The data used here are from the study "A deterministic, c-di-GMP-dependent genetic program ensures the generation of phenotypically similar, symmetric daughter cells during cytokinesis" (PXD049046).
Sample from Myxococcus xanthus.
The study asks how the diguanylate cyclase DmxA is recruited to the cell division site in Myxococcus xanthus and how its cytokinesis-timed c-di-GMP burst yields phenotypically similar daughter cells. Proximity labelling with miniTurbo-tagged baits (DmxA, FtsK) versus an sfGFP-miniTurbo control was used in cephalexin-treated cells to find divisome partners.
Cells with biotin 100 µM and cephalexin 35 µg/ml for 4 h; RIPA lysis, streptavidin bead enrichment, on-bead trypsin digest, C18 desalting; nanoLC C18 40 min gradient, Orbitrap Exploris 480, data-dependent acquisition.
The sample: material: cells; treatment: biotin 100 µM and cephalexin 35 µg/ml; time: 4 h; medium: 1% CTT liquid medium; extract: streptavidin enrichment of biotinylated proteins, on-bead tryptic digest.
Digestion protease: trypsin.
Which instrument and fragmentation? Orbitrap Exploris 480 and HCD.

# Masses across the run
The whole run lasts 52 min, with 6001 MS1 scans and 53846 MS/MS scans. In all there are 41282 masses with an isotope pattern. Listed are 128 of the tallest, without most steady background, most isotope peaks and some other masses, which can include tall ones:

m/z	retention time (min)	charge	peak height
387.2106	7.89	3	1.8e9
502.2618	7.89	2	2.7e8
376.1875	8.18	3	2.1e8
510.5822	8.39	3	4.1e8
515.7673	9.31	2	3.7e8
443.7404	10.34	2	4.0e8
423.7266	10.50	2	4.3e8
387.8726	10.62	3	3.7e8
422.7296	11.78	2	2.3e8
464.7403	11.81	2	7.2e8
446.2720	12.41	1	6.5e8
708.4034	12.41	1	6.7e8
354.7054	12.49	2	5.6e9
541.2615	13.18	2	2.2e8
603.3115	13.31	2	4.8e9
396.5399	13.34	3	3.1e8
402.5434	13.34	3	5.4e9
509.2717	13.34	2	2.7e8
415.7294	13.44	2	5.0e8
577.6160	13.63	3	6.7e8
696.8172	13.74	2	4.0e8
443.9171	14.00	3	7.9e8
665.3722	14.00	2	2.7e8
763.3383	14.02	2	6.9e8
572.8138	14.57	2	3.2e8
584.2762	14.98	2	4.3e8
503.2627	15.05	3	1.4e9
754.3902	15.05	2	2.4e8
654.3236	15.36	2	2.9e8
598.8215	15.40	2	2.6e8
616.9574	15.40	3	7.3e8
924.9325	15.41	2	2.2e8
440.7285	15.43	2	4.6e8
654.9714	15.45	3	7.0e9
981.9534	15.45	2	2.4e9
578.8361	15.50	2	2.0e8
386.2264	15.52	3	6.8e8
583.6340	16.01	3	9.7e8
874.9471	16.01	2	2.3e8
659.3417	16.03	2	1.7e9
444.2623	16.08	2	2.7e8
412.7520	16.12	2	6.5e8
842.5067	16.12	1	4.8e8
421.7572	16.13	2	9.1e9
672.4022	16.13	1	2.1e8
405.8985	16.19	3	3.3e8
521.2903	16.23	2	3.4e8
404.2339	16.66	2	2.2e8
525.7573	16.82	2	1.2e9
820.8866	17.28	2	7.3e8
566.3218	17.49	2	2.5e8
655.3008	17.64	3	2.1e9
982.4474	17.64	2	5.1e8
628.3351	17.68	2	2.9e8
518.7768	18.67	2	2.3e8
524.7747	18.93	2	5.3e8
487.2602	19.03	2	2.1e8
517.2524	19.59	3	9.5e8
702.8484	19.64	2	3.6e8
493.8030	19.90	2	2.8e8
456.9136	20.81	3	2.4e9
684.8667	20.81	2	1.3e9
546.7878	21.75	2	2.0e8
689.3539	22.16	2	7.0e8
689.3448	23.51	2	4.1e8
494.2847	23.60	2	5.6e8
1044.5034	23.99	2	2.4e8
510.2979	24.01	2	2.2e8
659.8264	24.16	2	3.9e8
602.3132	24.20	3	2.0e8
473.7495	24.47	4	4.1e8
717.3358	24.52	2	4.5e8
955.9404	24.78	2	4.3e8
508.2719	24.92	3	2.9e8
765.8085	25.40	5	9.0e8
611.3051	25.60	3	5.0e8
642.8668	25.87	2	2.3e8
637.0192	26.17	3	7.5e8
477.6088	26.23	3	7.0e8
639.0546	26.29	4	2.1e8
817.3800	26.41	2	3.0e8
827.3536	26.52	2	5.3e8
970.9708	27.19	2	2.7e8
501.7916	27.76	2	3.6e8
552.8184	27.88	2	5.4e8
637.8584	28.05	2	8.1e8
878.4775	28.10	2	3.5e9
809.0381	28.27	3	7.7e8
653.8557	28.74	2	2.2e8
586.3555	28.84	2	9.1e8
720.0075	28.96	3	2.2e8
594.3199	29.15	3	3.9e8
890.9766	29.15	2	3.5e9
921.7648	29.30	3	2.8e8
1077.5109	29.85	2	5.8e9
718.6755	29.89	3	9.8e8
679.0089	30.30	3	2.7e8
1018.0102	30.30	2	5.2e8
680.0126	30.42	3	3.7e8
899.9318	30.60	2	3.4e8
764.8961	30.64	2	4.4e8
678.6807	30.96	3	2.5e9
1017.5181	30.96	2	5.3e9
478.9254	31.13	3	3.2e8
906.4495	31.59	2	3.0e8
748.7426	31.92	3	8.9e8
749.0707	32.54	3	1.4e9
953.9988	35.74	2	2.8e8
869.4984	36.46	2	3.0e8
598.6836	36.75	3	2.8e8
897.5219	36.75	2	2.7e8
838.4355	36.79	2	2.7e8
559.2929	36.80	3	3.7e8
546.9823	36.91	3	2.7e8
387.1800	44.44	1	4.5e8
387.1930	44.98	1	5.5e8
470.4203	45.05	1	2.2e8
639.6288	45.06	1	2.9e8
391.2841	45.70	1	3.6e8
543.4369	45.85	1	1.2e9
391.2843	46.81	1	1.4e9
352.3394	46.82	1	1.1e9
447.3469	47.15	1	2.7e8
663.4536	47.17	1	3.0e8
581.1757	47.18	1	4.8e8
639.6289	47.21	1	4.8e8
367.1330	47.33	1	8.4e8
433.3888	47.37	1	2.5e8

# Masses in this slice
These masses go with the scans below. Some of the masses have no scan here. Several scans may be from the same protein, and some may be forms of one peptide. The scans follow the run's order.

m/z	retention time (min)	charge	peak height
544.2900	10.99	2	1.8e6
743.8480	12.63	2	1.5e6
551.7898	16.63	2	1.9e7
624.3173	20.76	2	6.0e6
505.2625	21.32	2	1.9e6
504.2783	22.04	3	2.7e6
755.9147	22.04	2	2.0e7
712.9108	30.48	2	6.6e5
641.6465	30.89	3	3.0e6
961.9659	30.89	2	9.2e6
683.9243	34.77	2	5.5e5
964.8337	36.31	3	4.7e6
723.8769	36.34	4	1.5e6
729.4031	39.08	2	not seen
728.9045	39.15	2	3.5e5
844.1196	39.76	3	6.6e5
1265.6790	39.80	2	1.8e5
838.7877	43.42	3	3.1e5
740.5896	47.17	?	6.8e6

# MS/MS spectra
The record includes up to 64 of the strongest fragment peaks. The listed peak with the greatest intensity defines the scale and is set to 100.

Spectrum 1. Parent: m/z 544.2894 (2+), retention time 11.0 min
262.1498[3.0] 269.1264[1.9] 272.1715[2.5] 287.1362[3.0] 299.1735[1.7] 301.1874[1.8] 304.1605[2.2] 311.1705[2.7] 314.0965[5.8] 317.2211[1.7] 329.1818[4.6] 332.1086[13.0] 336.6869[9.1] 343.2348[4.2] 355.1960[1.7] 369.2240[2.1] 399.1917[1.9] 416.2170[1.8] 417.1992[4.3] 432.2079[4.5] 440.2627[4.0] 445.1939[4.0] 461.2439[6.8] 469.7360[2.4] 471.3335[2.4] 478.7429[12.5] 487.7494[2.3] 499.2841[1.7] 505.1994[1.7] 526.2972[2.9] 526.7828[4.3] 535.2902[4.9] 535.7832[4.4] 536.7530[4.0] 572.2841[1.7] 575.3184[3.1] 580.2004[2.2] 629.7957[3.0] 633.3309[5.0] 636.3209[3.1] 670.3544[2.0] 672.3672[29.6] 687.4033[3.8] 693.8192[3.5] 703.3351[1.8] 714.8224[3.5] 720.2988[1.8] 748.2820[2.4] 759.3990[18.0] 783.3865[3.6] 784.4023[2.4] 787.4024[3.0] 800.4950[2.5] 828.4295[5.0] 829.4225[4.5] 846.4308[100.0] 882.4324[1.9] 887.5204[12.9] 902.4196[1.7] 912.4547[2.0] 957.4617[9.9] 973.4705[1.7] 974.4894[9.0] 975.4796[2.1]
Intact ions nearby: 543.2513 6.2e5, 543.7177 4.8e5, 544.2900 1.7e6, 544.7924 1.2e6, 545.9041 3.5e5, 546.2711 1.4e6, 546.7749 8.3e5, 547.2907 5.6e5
Fragment ions: 304.1605 = y2 +ER; 575.3184 = y5 +SAI; 672.3672 = y6 +P; 336.6869 = y6++; 759.3990 = y7 +S; 846.4308 = y8 +S; 974.4894 = y9 +Q; 487.7494 = y9++; 329.1818 = b3 +IQS; 416.2170 = b4 +S; 287.1362 = y2-NH3; 957.4617 = y9-NH3; 478.7429 = y9-H2O++; 311.1705 = b3-H2O; 399.1917 = b4-NH3; 301.1874 = a3; 535.2902 = p-H2O++
Plausible peptides:
- IQSSPSAIER - 99%
Protein: adenosine deaminase (BHS09_14630, A0A4Y6AH62)

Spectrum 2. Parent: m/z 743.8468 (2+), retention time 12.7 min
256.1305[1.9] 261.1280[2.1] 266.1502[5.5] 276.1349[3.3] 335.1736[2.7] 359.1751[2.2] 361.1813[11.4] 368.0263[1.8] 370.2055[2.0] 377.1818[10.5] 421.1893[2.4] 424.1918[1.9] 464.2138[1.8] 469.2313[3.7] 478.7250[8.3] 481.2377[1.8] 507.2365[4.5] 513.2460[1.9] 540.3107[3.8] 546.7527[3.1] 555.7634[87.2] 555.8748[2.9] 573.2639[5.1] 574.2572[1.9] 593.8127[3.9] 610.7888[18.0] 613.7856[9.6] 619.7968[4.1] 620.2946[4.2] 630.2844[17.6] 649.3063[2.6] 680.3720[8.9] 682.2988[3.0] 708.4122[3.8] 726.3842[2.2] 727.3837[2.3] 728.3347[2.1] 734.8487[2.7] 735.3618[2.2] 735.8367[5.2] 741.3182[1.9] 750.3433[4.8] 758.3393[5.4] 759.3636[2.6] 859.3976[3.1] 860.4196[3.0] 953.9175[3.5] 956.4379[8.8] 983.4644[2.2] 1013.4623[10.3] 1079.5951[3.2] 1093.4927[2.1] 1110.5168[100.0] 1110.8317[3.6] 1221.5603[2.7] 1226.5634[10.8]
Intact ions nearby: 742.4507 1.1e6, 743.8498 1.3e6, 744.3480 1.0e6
Fragment ions: 361.1813 = y3 +GER; 573.2639 = y5 +PD; 630.2844 = y6 +G; 758.3393 = y7 +Q; 859.3976 = y8 +T; 956.4379 = y9 +P; 478.7250 = y9++; 1013.4623 = y10 +G; 507.2365 = y10++; 1110.5168 = y11 +P; 555.7634 = y11++; 619.7968 = y12++ +Q; 377.1818 = b3 +TFQ; 741.3182 = y7-NH3; 421.1893 = y8-H2O++; 1093.4927 = y11-NH3; 546.7527 = y11-H2O++; 1221.5603 = y12-NH3; 610.7888 = y12-H2O++; 359.1751 = b3-H2O; 513.2460 = b5-H2O; 734.8487 = p-H2O++; 256.1305 = GPT internal; 276.1349 = FQ internal; 481.2377 = PGPTQ internal; 620.2946 = y12++ isotope
Plausible peptides:
- TFQPGPTQGPDGER - 99%
Protein: Carboxylate--amine ligase (MXAN_2939, Q1D874)

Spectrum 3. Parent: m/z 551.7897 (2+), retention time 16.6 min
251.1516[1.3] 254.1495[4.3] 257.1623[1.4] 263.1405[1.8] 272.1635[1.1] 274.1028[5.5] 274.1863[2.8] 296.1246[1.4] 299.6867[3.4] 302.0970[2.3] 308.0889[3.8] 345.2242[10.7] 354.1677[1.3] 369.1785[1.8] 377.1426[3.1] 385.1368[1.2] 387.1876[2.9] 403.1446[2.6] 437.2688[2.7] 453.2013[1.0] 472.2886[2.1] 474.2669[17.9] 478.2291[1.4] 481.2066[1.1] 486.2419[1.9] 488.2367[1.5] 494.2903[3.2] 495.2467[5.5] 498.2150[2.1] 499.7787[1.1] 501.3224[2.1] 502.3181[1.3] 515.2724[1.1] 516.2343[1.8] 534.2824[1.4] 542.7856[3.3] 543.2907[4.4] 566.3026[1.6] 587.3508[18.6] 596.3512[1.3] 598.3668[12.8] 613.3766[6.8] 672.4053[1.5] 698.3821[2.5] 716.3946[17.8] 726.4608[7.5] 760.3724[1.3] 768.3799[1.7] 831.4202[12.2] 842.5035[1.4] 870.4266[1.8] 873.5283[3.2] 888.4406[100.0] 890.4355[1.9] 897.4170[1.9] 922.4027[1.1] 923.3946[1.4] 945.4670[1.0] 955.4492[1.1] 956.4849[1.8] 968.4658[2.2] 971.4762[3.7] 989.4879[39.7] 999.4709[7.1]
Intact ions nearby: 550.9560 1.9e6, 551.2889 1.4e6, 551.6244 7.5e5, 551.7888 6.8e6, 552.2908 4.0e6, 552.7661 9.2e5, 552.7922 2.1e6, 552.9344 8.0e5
Fragment ions: 274.1863 = y2 +VR; 345.2242 = y3 +A; 474.2669 = y4 +E; 587.3508 = y5 +L; 716.3946 = y6 +E; 831.4202 = y7 +D; 888.4406 = y8 +G; 989.4879 = y9 +T; 495.2467 = y9++; 272.1635 = b3 +LTG; 387.1876 = b4 +D; 516.2343 = b5 +E; 257.1623 = y2-NH3; 698.3821 = y6-H2O; 870.4266 = y8-H2O; 971.4762 = y9-H2O; 486.2419 = y9-H2O++; 254.1495 = b3-H2O; 369.1785 = b4-H2O; 498.2150 = b5-H2O; 488.2367 = a5; 542.7856 = p-H2O++; 274.1028 = TGD internal; 302.0970 = GDE internal; 403.1446 = TGDE internal; 543.2907 = p-H2O++ isotope
Plausible peptides:
- LTGDELEAVR - 99%
Protein: Carboxylate--amine ligase (MXAN_2939, Q1D874)

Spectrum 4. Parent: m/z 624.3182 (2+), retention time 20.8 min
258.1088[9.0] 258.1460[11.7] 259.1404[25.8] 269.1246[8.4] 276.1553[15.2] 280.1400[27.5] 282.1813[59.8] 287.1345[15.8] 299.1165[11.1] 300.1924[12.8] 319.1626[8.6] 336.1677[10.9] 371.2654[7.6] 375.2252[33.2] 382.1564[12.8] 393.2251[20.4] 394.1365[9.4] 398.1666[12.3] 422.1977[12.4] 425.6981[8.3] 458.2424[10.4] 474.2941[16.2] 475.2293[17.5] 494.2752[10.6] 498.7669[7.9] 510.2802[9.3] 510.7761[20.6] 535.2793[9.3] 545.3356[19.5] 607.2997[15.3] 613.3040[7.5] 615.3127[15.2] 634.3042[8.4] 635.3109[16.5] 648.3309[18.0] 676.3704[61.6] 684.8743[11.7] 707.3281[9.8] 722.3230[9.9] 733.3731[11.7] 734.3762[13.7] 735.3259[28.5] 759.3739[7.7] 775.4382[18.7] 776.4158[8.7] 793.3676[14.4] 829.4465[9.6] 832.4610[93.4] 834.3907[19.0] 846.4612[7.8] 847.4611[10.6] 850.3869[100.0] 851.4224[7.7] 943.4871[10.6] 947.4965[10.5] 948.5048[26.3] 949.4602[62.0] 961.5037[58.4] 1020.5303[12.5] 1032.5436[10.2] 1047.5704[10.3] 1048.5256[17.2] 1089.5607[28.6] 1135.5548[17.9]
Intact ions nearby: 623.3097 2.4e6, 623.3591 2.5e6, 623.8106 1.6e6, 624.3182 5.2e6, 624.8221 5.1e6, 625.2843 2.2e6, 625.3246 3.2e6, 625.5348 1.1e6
Fragment ions: 276.1553 = y2 +EK; 375.2252 = y3 +V; 474.2941 = y4 +V; 545.3356 = y5 +A; 676.3704 = y6 +M; 775.4382 = y7 +V; 832.4610 = y8 +G; 961.5037 = y9 +E; 1032.5436 = y10 +A; 1089.5607 = y11 +G; 287.1345 = b4; 258.1460 = y2-H2O; 943.4871 = y9-H2O; 269.1246 = b4-H2O; 398.1666 = b5-H2O; 259.1404 = a4; 615.3127 = p-H2O++; 258.1088 = GAE internal
Plausible peptides:
- GTGAEGVMAVVEK - 99%
Protein: adenosine deaminase (BHS09_14630, A0A4Y6AH62)

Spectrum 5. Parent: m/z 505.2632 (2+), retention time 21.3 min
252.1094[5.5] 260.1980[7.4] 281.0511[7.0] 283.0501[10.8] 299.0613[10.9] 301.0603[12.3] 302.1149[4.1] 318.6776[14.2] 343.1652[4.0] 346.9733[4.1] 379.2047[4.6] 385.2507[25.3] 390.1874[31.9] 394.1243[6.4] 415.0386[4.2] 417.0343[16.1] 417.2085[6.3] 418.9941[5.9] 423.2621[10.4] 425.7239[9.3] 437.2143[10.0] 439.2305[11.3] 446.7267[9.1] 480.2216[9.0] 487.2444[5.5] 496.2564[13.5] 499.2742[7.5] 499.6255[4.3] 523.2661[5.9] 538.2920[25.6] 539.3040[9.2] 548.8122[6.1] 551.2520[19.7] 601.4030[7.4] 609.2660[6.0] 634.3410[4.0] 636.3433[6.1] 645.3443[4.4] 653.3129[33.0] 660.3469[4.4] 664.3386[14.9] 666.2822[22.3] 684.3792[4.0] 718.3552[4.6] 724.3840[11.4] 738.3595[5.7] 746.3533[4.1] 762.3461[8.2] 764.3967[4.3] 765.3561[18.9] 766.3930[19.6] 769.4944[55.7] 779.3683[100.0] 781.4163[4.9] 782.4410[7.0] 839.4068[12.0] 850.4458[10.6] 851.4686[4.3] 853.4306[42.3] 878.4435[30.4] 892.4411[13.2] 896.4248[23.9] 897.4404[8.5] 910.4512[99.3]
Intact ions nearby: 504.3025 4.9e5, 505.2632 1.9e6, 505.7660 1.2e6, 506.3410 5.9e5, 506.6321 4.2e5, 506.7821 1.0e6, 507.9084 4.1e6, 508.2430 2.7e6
Fragment ions: 260.1980 = y2 +LK; 423.2621 = y3 +Y; 538.2920 = y4 +D; 653.3129 = y5 +D; 766.3930 = y6 +L; 853.4306 = y7 +S; 910.4512 = y8 +G; 892.4411 = y8-H2O; 446.7267 = y8-H2O++; 496.2564 = p-H2O++; 394.1243 = DDY internal
Plausible peptides:
- VGSLDDYLK - 99%
Protein: adenosine deaminase (BHS09_14630, A0A4Y6AH62)

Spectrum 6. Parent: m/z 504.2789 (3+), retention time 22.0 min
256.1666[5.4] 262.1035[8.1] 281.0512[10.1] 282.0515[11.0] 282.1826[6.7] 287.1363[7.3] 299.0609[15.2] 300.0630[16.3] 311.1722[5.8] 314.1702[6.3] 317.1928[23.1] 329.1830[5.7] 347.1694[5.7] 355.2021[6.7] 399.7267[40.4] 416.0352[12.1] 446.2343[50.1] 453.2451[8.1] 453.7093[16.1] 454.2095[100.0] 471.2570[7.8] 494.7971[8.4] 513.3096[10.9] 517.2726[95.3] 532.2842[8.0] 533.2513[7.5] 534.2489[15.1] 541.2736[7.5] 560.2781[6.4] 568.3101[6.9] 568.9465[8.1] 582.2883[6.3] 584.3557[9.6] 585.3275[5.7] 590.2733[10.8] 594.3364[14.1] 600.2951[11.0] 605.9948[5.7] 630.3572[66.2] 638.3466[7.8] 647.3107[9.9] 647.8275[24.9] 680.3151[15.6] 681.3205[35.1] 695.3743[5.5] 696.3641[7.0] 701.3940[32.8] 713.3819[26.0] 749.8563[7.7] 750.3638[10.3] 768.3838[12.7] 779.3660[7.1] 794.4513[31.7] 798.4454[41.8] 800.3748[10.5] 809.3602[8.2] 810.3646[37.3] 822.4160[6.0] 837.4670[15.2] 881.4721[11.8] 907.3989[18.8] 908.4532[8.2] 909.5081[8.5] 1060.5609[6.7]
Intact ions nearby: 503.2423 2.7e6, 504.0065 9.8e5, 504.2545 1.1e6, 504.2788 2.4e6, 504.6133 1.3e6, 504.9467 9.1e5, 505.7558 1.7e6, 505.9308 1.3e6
Fragment ions: 317.1928 = y3 +AAR; 446.2343 = y4 +E; 517.2726 = y5 +A; 630.3572 = y6 +L; 701.3940 = y7 +A; 798.4454 = y8 +P; 399.7267 = y8++; 329.1830 = b3 +LSQ; 713.3819 = b7; 881.4721 = b9 +PA; 311.1722 = b3-H2O; 695.3743 = b7-H2O; 256.1666 = ALA internal; 282.1826 = PAL internal; 287.1363 = SQA internal; 314.1702 = LAE internal
Plausible peptides:
- LSQALAEPALAEAAR - 99%
Protein: Carboxylate--amine ligase (MXAN_2939, Q1D874)

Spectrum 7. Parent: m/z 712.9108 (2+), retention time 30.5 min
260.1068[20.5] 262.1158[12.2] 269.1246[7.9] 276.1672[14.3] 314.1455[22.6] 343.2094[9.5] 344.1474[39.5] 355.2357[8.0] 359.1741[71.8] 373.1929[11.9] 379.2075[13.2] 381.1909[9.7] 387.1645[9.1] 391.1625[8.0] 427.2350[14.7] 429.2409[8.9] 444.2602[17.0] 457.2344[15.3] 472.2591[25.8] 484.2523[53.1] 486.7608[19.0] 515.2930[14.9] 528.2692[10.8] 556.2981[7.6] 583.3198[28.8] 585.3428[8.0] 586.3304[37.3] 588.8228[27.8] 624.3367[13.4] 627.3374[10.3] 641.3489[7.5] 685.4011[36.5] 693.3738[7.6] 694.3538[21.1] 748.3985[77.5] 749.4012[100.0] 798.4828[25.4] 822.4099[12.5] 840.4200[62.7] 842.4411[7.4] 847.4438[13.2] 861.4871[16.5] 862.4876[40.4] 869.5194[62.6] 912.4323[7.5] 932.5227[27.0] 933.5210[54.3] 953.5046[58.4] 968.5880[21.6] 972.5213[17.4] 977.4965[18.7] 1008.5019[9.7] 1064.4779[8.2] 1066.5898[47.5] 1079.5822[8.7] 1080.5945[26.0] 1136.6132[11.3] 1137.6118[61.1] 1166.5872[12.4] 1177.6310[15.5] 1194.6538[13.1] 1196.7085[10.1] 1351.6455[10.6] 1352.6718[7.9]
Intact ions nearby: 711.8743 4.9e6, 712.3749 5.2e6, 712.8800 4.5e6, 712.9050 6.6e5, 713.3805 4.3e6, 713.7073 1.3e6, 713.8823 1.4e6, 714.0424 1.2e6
Fragment ions: 343.2094 = y3 +PAR; 444.2602 = y4 +T; 515.2930 = y5 +A; 586.3304 = y6 +A; 685.4011 = y7 +V; 798.4828 = y8 +L; 869.5194 = y9 +A; 968.5880 = y10 +V; 1196.7085 = y12 +DL; 344.1474 = b3 +VED; 457.2344 = b4 +L; 556.2981 = b5 +V; 627.3374 = b6 +A; 427.2350 = y4-NH3; 355.2357 = ALVA internal
Plausible peptides:
- VEDLVALVAATPAR - 99%
Protein: Carboxylate--amine ligase (MXAN_2939, Q1D874)
Likely interfering peptide: ASQGFALPFVETR (2+, m/z 711.87): 276.1672 = y2; 748.3985 = y6; 861.4871 = y7; 932.5227 = y8; 1136.6132 = y10

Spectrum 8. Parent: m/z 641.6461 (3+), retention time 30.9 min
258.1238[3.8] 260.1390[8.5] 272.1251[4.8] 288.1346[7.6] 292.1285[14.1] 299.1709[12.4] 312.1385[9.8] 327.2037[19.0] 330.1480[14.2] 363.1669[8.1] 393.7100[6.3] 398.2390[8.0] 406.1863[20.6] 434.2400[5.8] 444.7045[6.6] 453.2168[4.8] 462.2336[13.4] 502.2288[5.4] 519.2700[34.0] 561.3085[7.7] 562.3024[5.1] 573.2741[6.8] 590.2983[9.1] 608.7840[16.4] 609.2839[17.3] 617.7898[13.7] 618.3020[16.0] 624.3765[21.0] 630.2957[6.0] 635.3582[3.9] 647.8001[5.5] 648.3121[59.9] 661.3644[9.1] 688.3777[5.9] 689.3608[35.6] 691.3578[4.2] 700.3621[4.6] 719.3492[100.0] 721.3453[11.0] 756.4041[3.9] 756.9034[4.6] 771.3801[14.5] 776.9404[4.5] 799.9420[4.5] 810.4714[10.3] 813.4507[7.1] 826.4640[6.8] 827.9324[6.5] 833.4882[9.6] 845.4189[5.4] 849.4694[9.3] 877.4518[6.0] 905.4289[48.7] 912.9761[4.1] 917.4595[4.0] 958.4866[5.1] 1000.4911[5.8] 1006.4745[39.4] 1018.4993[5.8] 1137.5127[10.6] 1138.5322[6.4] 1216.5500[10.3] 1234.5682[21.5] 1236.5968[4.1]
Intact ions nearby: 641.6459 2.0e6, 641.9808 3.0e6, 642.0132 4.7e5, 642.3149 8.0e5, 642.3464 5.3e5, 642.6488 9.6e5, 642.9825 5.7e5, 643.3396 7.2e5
Fragment ions: 406.1863 = y3 +C(cam)AR; 519.2700 = y4 +L; 260.1390 = y4++; 648.3121 = y5 +E; 719.3492 = y6 +A; 905.4289 = y7 +W; 453.2168 = y7++; 1006.4745 = y8 +T; 1137.5127 = y9 +M; 1234.5682 = y10 +P; 617.7898 = y10++; 327.2037 = b3 +VQV; 398.2390 = b4 +A; 689.3608 = b7 +YGA; 917.4595 = b9 +PM; 1018.4993 = b10 +T; 630.2957 = y5-H2O; 444.7045 = y7-NH3++; 1216.5500 = y10-H2O; 608.7840 = y10-H2O++; 1000.4911 = b10-H2O; 661.3644 = a7; 258.1238 = WA internal; 288.1346 = TW internal; 292.1285 = AYG internal; 299.1709 = QVA internal; 312.1385 = PMT-H2O internal; 330.1480 = PMT internal; 363.1669 = AYGA internal; 462.2336 = QVAY internal; 609.2839 = y10-H2O++ isotope
Plausible peptides:
- VQVAYGAPMTWAELC(cam)AR - 99%
Protein: Carboxylate--amine ligase (MXAN_2939, Q1D874)

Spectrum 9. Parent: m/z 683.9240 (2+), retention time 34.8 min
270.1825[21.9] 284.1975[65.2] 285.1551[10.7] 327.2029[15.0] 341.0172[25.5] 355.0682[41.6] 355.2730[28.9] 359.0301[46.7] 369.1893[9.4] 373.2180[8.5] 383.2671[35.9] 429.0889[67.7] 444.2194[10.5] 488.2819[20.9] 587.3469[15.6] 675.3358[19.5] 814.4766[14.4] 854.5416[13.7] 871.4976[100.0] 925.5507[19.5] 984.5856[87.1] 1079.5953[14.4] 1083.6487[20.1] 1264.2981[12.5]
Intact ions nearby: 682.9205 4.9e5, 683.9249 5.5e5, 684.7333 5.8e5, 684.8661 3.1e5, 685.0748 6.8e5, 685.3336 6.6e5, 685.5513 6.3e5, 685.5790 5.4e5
Fragment ions: 488.2819 = y5; 587.3469 = y6 +V; 814.4766 = y8 +NL; 871.4976 = y9 +G; 984.5856 = y10 +L; 1083.6487 = y11 +V; 284.1975 = b3 +LGL; 383.2671 = b4 +V; 270.1825 = GLV internal; 285.1551 = LGN internal; 327.2029 = NLV internal
Plausible peptides:
- LGLVLGNLVGNAVK - 90%
Protein: histidine kinase (BHS09_00775, A0AAE6FUW0)

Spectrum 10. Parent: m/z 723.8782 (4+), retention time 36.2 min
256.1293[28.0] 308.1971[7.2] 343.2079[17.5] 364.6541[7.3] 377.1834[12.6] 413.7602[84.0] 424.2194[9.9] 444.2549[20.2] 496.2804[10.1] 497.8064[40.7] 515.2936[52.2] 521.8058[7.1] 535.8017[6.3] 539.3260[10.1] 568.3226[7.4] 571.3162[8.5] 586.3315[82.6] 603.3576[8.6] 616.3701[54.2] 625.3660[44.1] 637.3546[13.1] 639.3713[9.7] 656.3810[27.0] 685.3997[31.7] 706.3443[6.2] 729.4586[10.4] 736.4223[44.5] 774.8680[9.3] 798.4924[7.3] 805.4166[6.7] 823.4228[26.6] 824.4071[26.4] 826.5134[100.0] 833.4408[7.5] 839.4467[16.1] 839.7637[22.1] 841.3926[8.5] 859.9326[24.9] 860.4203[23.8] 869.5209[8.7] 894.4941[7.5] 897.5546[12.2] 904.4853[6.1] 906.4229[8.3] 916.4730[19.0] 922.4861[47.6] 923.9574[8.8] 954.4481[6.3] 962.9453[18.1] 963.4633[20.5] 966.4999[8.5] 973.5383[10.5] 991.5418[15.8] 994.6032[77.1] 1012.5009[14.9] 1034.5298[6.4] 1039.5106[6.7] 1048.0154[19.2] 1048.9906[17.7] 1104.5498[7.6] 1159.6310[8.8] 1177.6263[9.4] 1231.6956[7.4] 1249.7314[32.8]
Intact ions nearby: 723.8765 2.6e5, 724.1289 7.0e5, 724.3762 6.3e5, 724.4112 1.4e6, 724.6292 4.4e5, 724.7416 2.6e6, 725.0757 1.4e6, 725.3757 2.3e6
Against scan 7, the neutral mass is about 1467.68 Da heavier. Recurring here: that scan's y3, y4, y5, y6, y7, y8 and y9.
Fragment ions: 343.2079 = y3 +PAR; 444.2549 = y4 +T; 515.2936 = y5 +A; 586.3315 = y6 +A; 685.3997 = y7 +V; 798.4924 = y8 +L; 869.5209 = y9 +A; 839.4467 = y25+++; 377.1834 = b3 +TFQ; 906.4229 = b17++; 962.9453 = b18++ +L; 1012.5009 = b19++ +V; 1048.0154 = b20++ +A; 1104.5498 = b21++ +L; 568.3226 = y6-H2O; 954.4481 = b18-NH3++; 1039.5106 = b20-NH3++; 256.1293 = GPT internal
Plausible peptides:
- TFQPGPTQGPDGERVEDLVALVAATPAR - 90%
Protein: Carboxylate--amine ligase (MXAN_2939, Q1D874)

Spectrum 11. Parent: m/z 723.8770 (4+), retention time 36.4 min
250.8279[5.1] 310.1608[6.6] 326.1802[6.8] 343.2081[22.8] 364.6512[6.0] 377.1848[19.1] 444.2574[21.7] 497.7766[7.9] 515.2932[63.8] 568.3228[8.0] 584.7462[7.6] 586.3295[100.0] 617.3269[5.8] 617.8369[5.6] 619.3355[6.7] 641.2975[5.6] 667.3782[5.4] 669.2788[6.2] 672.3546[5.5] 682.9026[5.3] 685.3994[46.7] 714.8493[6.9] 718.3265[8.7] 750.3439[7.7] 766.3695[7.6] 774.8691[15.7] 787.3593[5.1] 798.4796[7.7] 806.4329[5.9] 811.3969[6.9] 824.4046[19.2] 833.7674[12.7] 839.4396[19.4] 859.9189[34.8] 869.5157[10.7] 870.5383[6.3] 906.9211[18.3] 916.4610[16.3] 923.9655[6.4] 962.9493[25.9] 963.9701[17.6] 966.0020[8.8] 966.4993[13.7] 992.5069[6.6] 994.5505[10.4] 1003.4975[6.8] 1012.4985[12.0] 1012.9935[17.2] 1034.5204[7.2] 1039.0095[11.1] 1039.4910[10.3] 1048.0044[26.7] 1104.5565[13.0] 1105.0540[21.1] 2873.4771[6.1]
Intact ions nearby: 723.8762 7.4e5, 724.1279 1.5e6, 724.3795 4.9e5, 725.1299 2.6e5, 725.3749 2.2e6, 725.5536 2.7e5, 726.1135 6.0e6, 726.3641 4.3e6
The same precursor as scan 10 and at about the same time. Shared peaks include that scan's y3, y4, y5, y6, y7, y8, y9 and y25+++.
Fragment ions: 343.2081 = y3 +PAR; 444.2574 = y4 +T; 515.2932 = y5 +A; 586.3295 = y6 +A; 685.3994 = y7 +V; 798.4796 = y8 +L; 869.5157 = y9 +A; 839.4396 = y25+++; 377.1848 = b3 +TFQ; 962.9493 = b18++; 1012.4985 = b19++ +V; 1048.0044 = b20++ +A; 1104.5565 = b21++ +L; 326.1802 = y3-NH3; 568.3228 = y6-H2O; 667.3782 = y7-H2O; 1003.4975 = b19-H2O++; 1039.0095 = b20-H2O++; 1039.4910 = b20-NH3++; 1012.9935 = b19++ isotope; 1105.0540 = b21++ isotope
Plausible peptides:
- TFQPGPTQGPDGERVEDLVALVAATPAR - 90%
Protein: Carboxylate--amine ligase (MXAN_2939, Q1D874)

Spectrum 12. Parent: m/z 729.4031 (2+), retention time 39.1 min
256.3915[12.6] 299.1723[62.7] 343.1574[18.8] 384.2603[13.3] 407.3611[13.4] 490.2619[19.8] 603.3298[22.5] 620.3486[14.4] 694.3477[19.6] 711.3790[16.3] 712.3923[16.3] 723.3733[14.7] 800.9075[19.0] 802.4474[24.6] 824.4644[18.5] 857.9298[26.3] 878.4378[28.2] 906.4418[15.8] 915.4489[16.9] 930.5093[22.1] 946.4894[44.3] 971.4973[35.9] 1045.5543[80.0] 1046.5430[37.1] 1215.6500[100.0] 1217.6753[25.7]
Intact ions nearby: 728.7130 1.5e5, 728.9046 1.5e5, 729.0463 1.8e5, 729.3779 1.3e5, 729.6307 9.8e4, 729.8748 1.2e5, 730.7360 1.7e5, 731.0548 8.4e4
Fragment ions: 490.2619 = y4; 946.4894 = y8; 1045.5543 = y9 +V; 1215.6500 = y11 +GI; 299.1723 = b3 +LQG; 723.3733 = b7-H2O
Plausible peptides:
- LQGIVDDLLDLSR picked at isotope +1 - 90%
Protein: histidine kinase (BHS09_00775, A0AAE6FUW0)

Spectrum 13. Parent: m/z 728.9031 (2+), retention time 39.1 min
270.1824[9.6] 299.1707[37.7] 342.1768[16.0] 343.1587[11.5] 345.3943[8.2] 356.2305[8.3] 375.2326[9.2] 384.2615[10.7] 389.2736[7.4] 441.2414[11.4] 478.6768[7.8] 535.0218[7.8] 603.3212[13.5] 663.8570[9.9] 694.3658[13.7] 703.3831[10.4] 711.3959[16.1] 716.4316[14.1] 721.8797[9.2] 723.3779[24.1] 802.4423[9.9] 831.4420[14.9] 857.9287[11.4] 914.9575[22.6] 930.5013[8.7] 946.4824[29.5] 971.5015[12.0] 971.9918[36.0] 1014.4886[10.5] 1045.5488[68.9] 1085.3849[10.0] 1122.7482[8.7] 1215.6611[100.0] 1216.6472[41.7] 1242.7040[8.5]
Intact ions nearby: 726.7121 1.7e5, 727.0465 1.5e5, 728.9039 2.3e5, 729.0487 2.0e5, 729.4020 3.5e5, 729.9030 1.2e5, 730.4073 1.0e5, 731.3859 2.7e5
Fragment ions: 375.2326 = y3 +LSR; 716.4316 = y6 +LLD; 831.4420 = y7 +D; 946.4824 = y8 +D; 1045.5488 = y9 +V; 1215.6611 = y11 +GI; 299.1707 = b3 +LQG; 663.8570 = y12-NH3++; 723.3779 = b7-H2O; 270.1824 = GIV internal
Plausible peptides:
- LQGIVDDLLDLSR - 99%
Protein: histidine kinase (BHS09_00775, A0AAE6FUW0)

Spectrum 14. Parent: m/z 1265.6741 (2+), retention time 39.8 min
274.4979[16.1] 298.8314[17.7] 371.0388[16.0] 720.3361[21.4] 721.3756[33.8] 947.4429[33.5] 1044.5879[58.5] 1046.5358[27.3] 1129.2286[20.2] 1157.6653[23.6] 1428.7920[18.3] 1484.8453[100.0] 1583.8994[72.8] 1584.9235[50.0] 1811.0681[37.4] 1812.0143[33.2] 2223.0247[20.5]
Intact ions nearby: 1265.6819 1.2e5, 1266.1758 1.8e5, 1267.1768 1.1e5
Fragment ions: 721.3756 = y7; 1044.5879 = y10 +PLI; 1157.6653 = y11 +L; 1484.8453 = y16; 1583.8994 = y17 +V; 720.3361 = b7; 947.4429 = b9 +NI; 1046.5358 = b10 +V
Plausible peptides:
- GSM(ox)SEIVNIVGGGGVLPLITSEVASK - 60%
Protein: Carboxylate--amine ligase (MXAN_2939, Q1D874), if the peptide is right

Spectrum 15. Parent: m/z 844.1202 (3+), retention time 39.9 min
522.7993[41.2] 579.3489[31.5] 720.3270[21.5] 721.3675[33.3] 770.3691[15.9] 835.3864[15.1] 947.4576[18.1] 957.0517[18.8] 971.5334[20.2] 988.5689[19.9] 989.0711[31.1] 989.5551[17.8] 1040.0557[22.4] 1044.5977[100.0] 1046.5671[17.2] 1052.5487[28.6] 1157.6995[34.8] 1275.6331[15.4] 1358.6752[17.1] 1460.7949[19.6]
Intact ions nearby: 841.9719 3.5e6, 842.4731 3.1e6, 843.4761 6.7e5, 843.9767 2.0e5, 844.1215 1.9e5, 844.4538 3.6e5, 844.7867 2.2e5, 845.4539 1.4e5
Fragment ions: 721.3675 = y7; 1044.5977 = y10 +PLI; 522.7993 = y10++; 1157.6995 = y11 +L; 579.3489 = y11++; 720.3270 = b7; 947.4576 = b9 +NI; 770.3691 = b8-CH4SO
Plausible peptides:
- GSM(ox)SEIVNIVGGGGVLPLITSEVASK - 60%
Protein: Carboxylate--amine ligase (MXAN_2939, Q1D874), if the peptide is right

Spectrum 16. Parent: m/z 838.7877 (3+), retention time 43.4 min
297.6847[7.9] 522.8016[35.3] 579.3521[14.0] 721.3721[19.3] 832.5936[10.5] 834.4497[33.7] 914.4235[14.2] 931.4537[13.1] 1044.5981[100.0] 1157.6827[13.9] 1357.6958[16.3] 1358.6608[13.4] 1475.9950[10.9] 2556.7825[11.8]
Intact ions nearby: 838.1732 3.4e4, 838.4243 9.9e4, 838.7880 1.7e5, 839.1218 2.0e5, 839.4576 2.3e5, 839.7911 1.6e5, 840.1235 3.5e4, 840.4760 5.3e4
Fragment ions: 721.3721 = y7; 834.4497 = y8 +I; 1044.5981 = y10 +PL; 522.8016 = y10++; 1157.6827 = y11 +L; 579.3521 = y11++; 931.4537 = b9; 1357.6958 = b15; 914.4235 = b9-NH3
Plausible peptides:
- GSMSEIVNIVGGGGVLPLITSEVASK - 60%
Protein: Carboxylate--amine ligase (MXAN_2939, Q1D874), if the peptide is right

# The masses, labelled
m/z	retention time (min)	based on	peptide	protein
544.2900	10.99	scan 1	IQSSPSAIER	adenosine deaminase (A0A4Y6AH62)
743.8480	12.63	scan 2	TFQPGPTQGPDGER	Carboxylate--amine ligase (Q1D874)
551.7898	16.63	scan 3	LTGDELEAVR	Carboxylate--amine ligase (Q1D874)
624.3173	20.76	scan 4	GTGAEGVMAVVEK	adenosine deaminase (A0A4Y6AH62)
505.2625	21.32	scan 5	VGSLDDYLK	adenosine deaminase (A0A4Y6AH62)
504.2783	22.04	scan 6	LSQALAEPALAEAAR	Carboxylate--amine ligase (Q1D874)
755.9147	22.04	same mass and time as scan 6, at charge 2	LSQALAEPALAEAAR	Carboxylate--amine ligase (Q1D874)
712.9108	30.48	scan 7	VEDLVALVAATPAR	Carboxylate--amine ligase (Q1D874)
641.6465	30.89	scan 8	VQVAYGAPMTWAELC(cam)AR	Carboxylate--amine ligase (Q1D874)
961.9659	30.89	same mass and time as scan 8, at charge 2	VQVAYGAPMTWAELC(cam)AR	Carboxylate--amine ligase (Q1D874)
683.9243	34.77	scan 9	LGLVLGNLVGNAVK	histidine kinase (A0AAE6FUW0)
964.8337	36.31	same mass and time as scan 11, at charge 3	TFQPGPTQGPDGERVEDLVALVAATPAR	Carboxylate--amine ligase (Q1D874)
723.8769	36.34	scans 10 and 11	TFQPGPTQGPDGERVEDLVALVAATPAR	Carboxylate--amine ligase (Q1D874)
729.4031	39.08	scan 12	LQGIVDDLLDLSR picked at isotope +1	histidine kinase (A0AAE6FUW0)
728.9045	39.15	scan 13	LQGIVDDLLDLSR	histidine kinase (A0AAE6FUW0)
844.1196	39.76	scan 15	GSM(ox)SEIVNIVGGGGVLPLITSEVASK (uncertain)	Carboxylate--amine ligase (Q1D874), if the peptide is right
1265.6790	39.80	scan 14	GSM(ox)SEIVNIVGGGGVLPLITSEVASK (uncertain)	Carboxylate--amine ligase (Q1D874), if the peptide is right
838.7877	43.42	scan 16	GSMSEIVNIVGGGGVLPLITSEVASK (uncertain)	Carboxylate--amine ligase (Q1D874), if the peptide is right
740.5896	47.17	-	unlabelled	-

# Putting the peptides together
- Scans 1, 4 and 5: 3 peptides of adenosine deaminase (BHS09_14630, A0A4Y6AH62). These scans cover residues 51-59, 68-77 and 210-222 of its 331 residues.
- Scans 2, 3, 6, 7, 8, 10 and 11: 6 peptides of Carboxylate--amine ligase (MXAN_2939, Q1D874). These scans cover residues 292-316, 324-351 and 380-396 of its 490 residues. Scans 14, 15 and 16 may belong here too.
- Scans 9, 12 and 13: 2 peptides of histidine kinase (BHS09_00775, A0AAE6FUW0). These scans cover residues 437-449 and 504-517 of its 615 residues.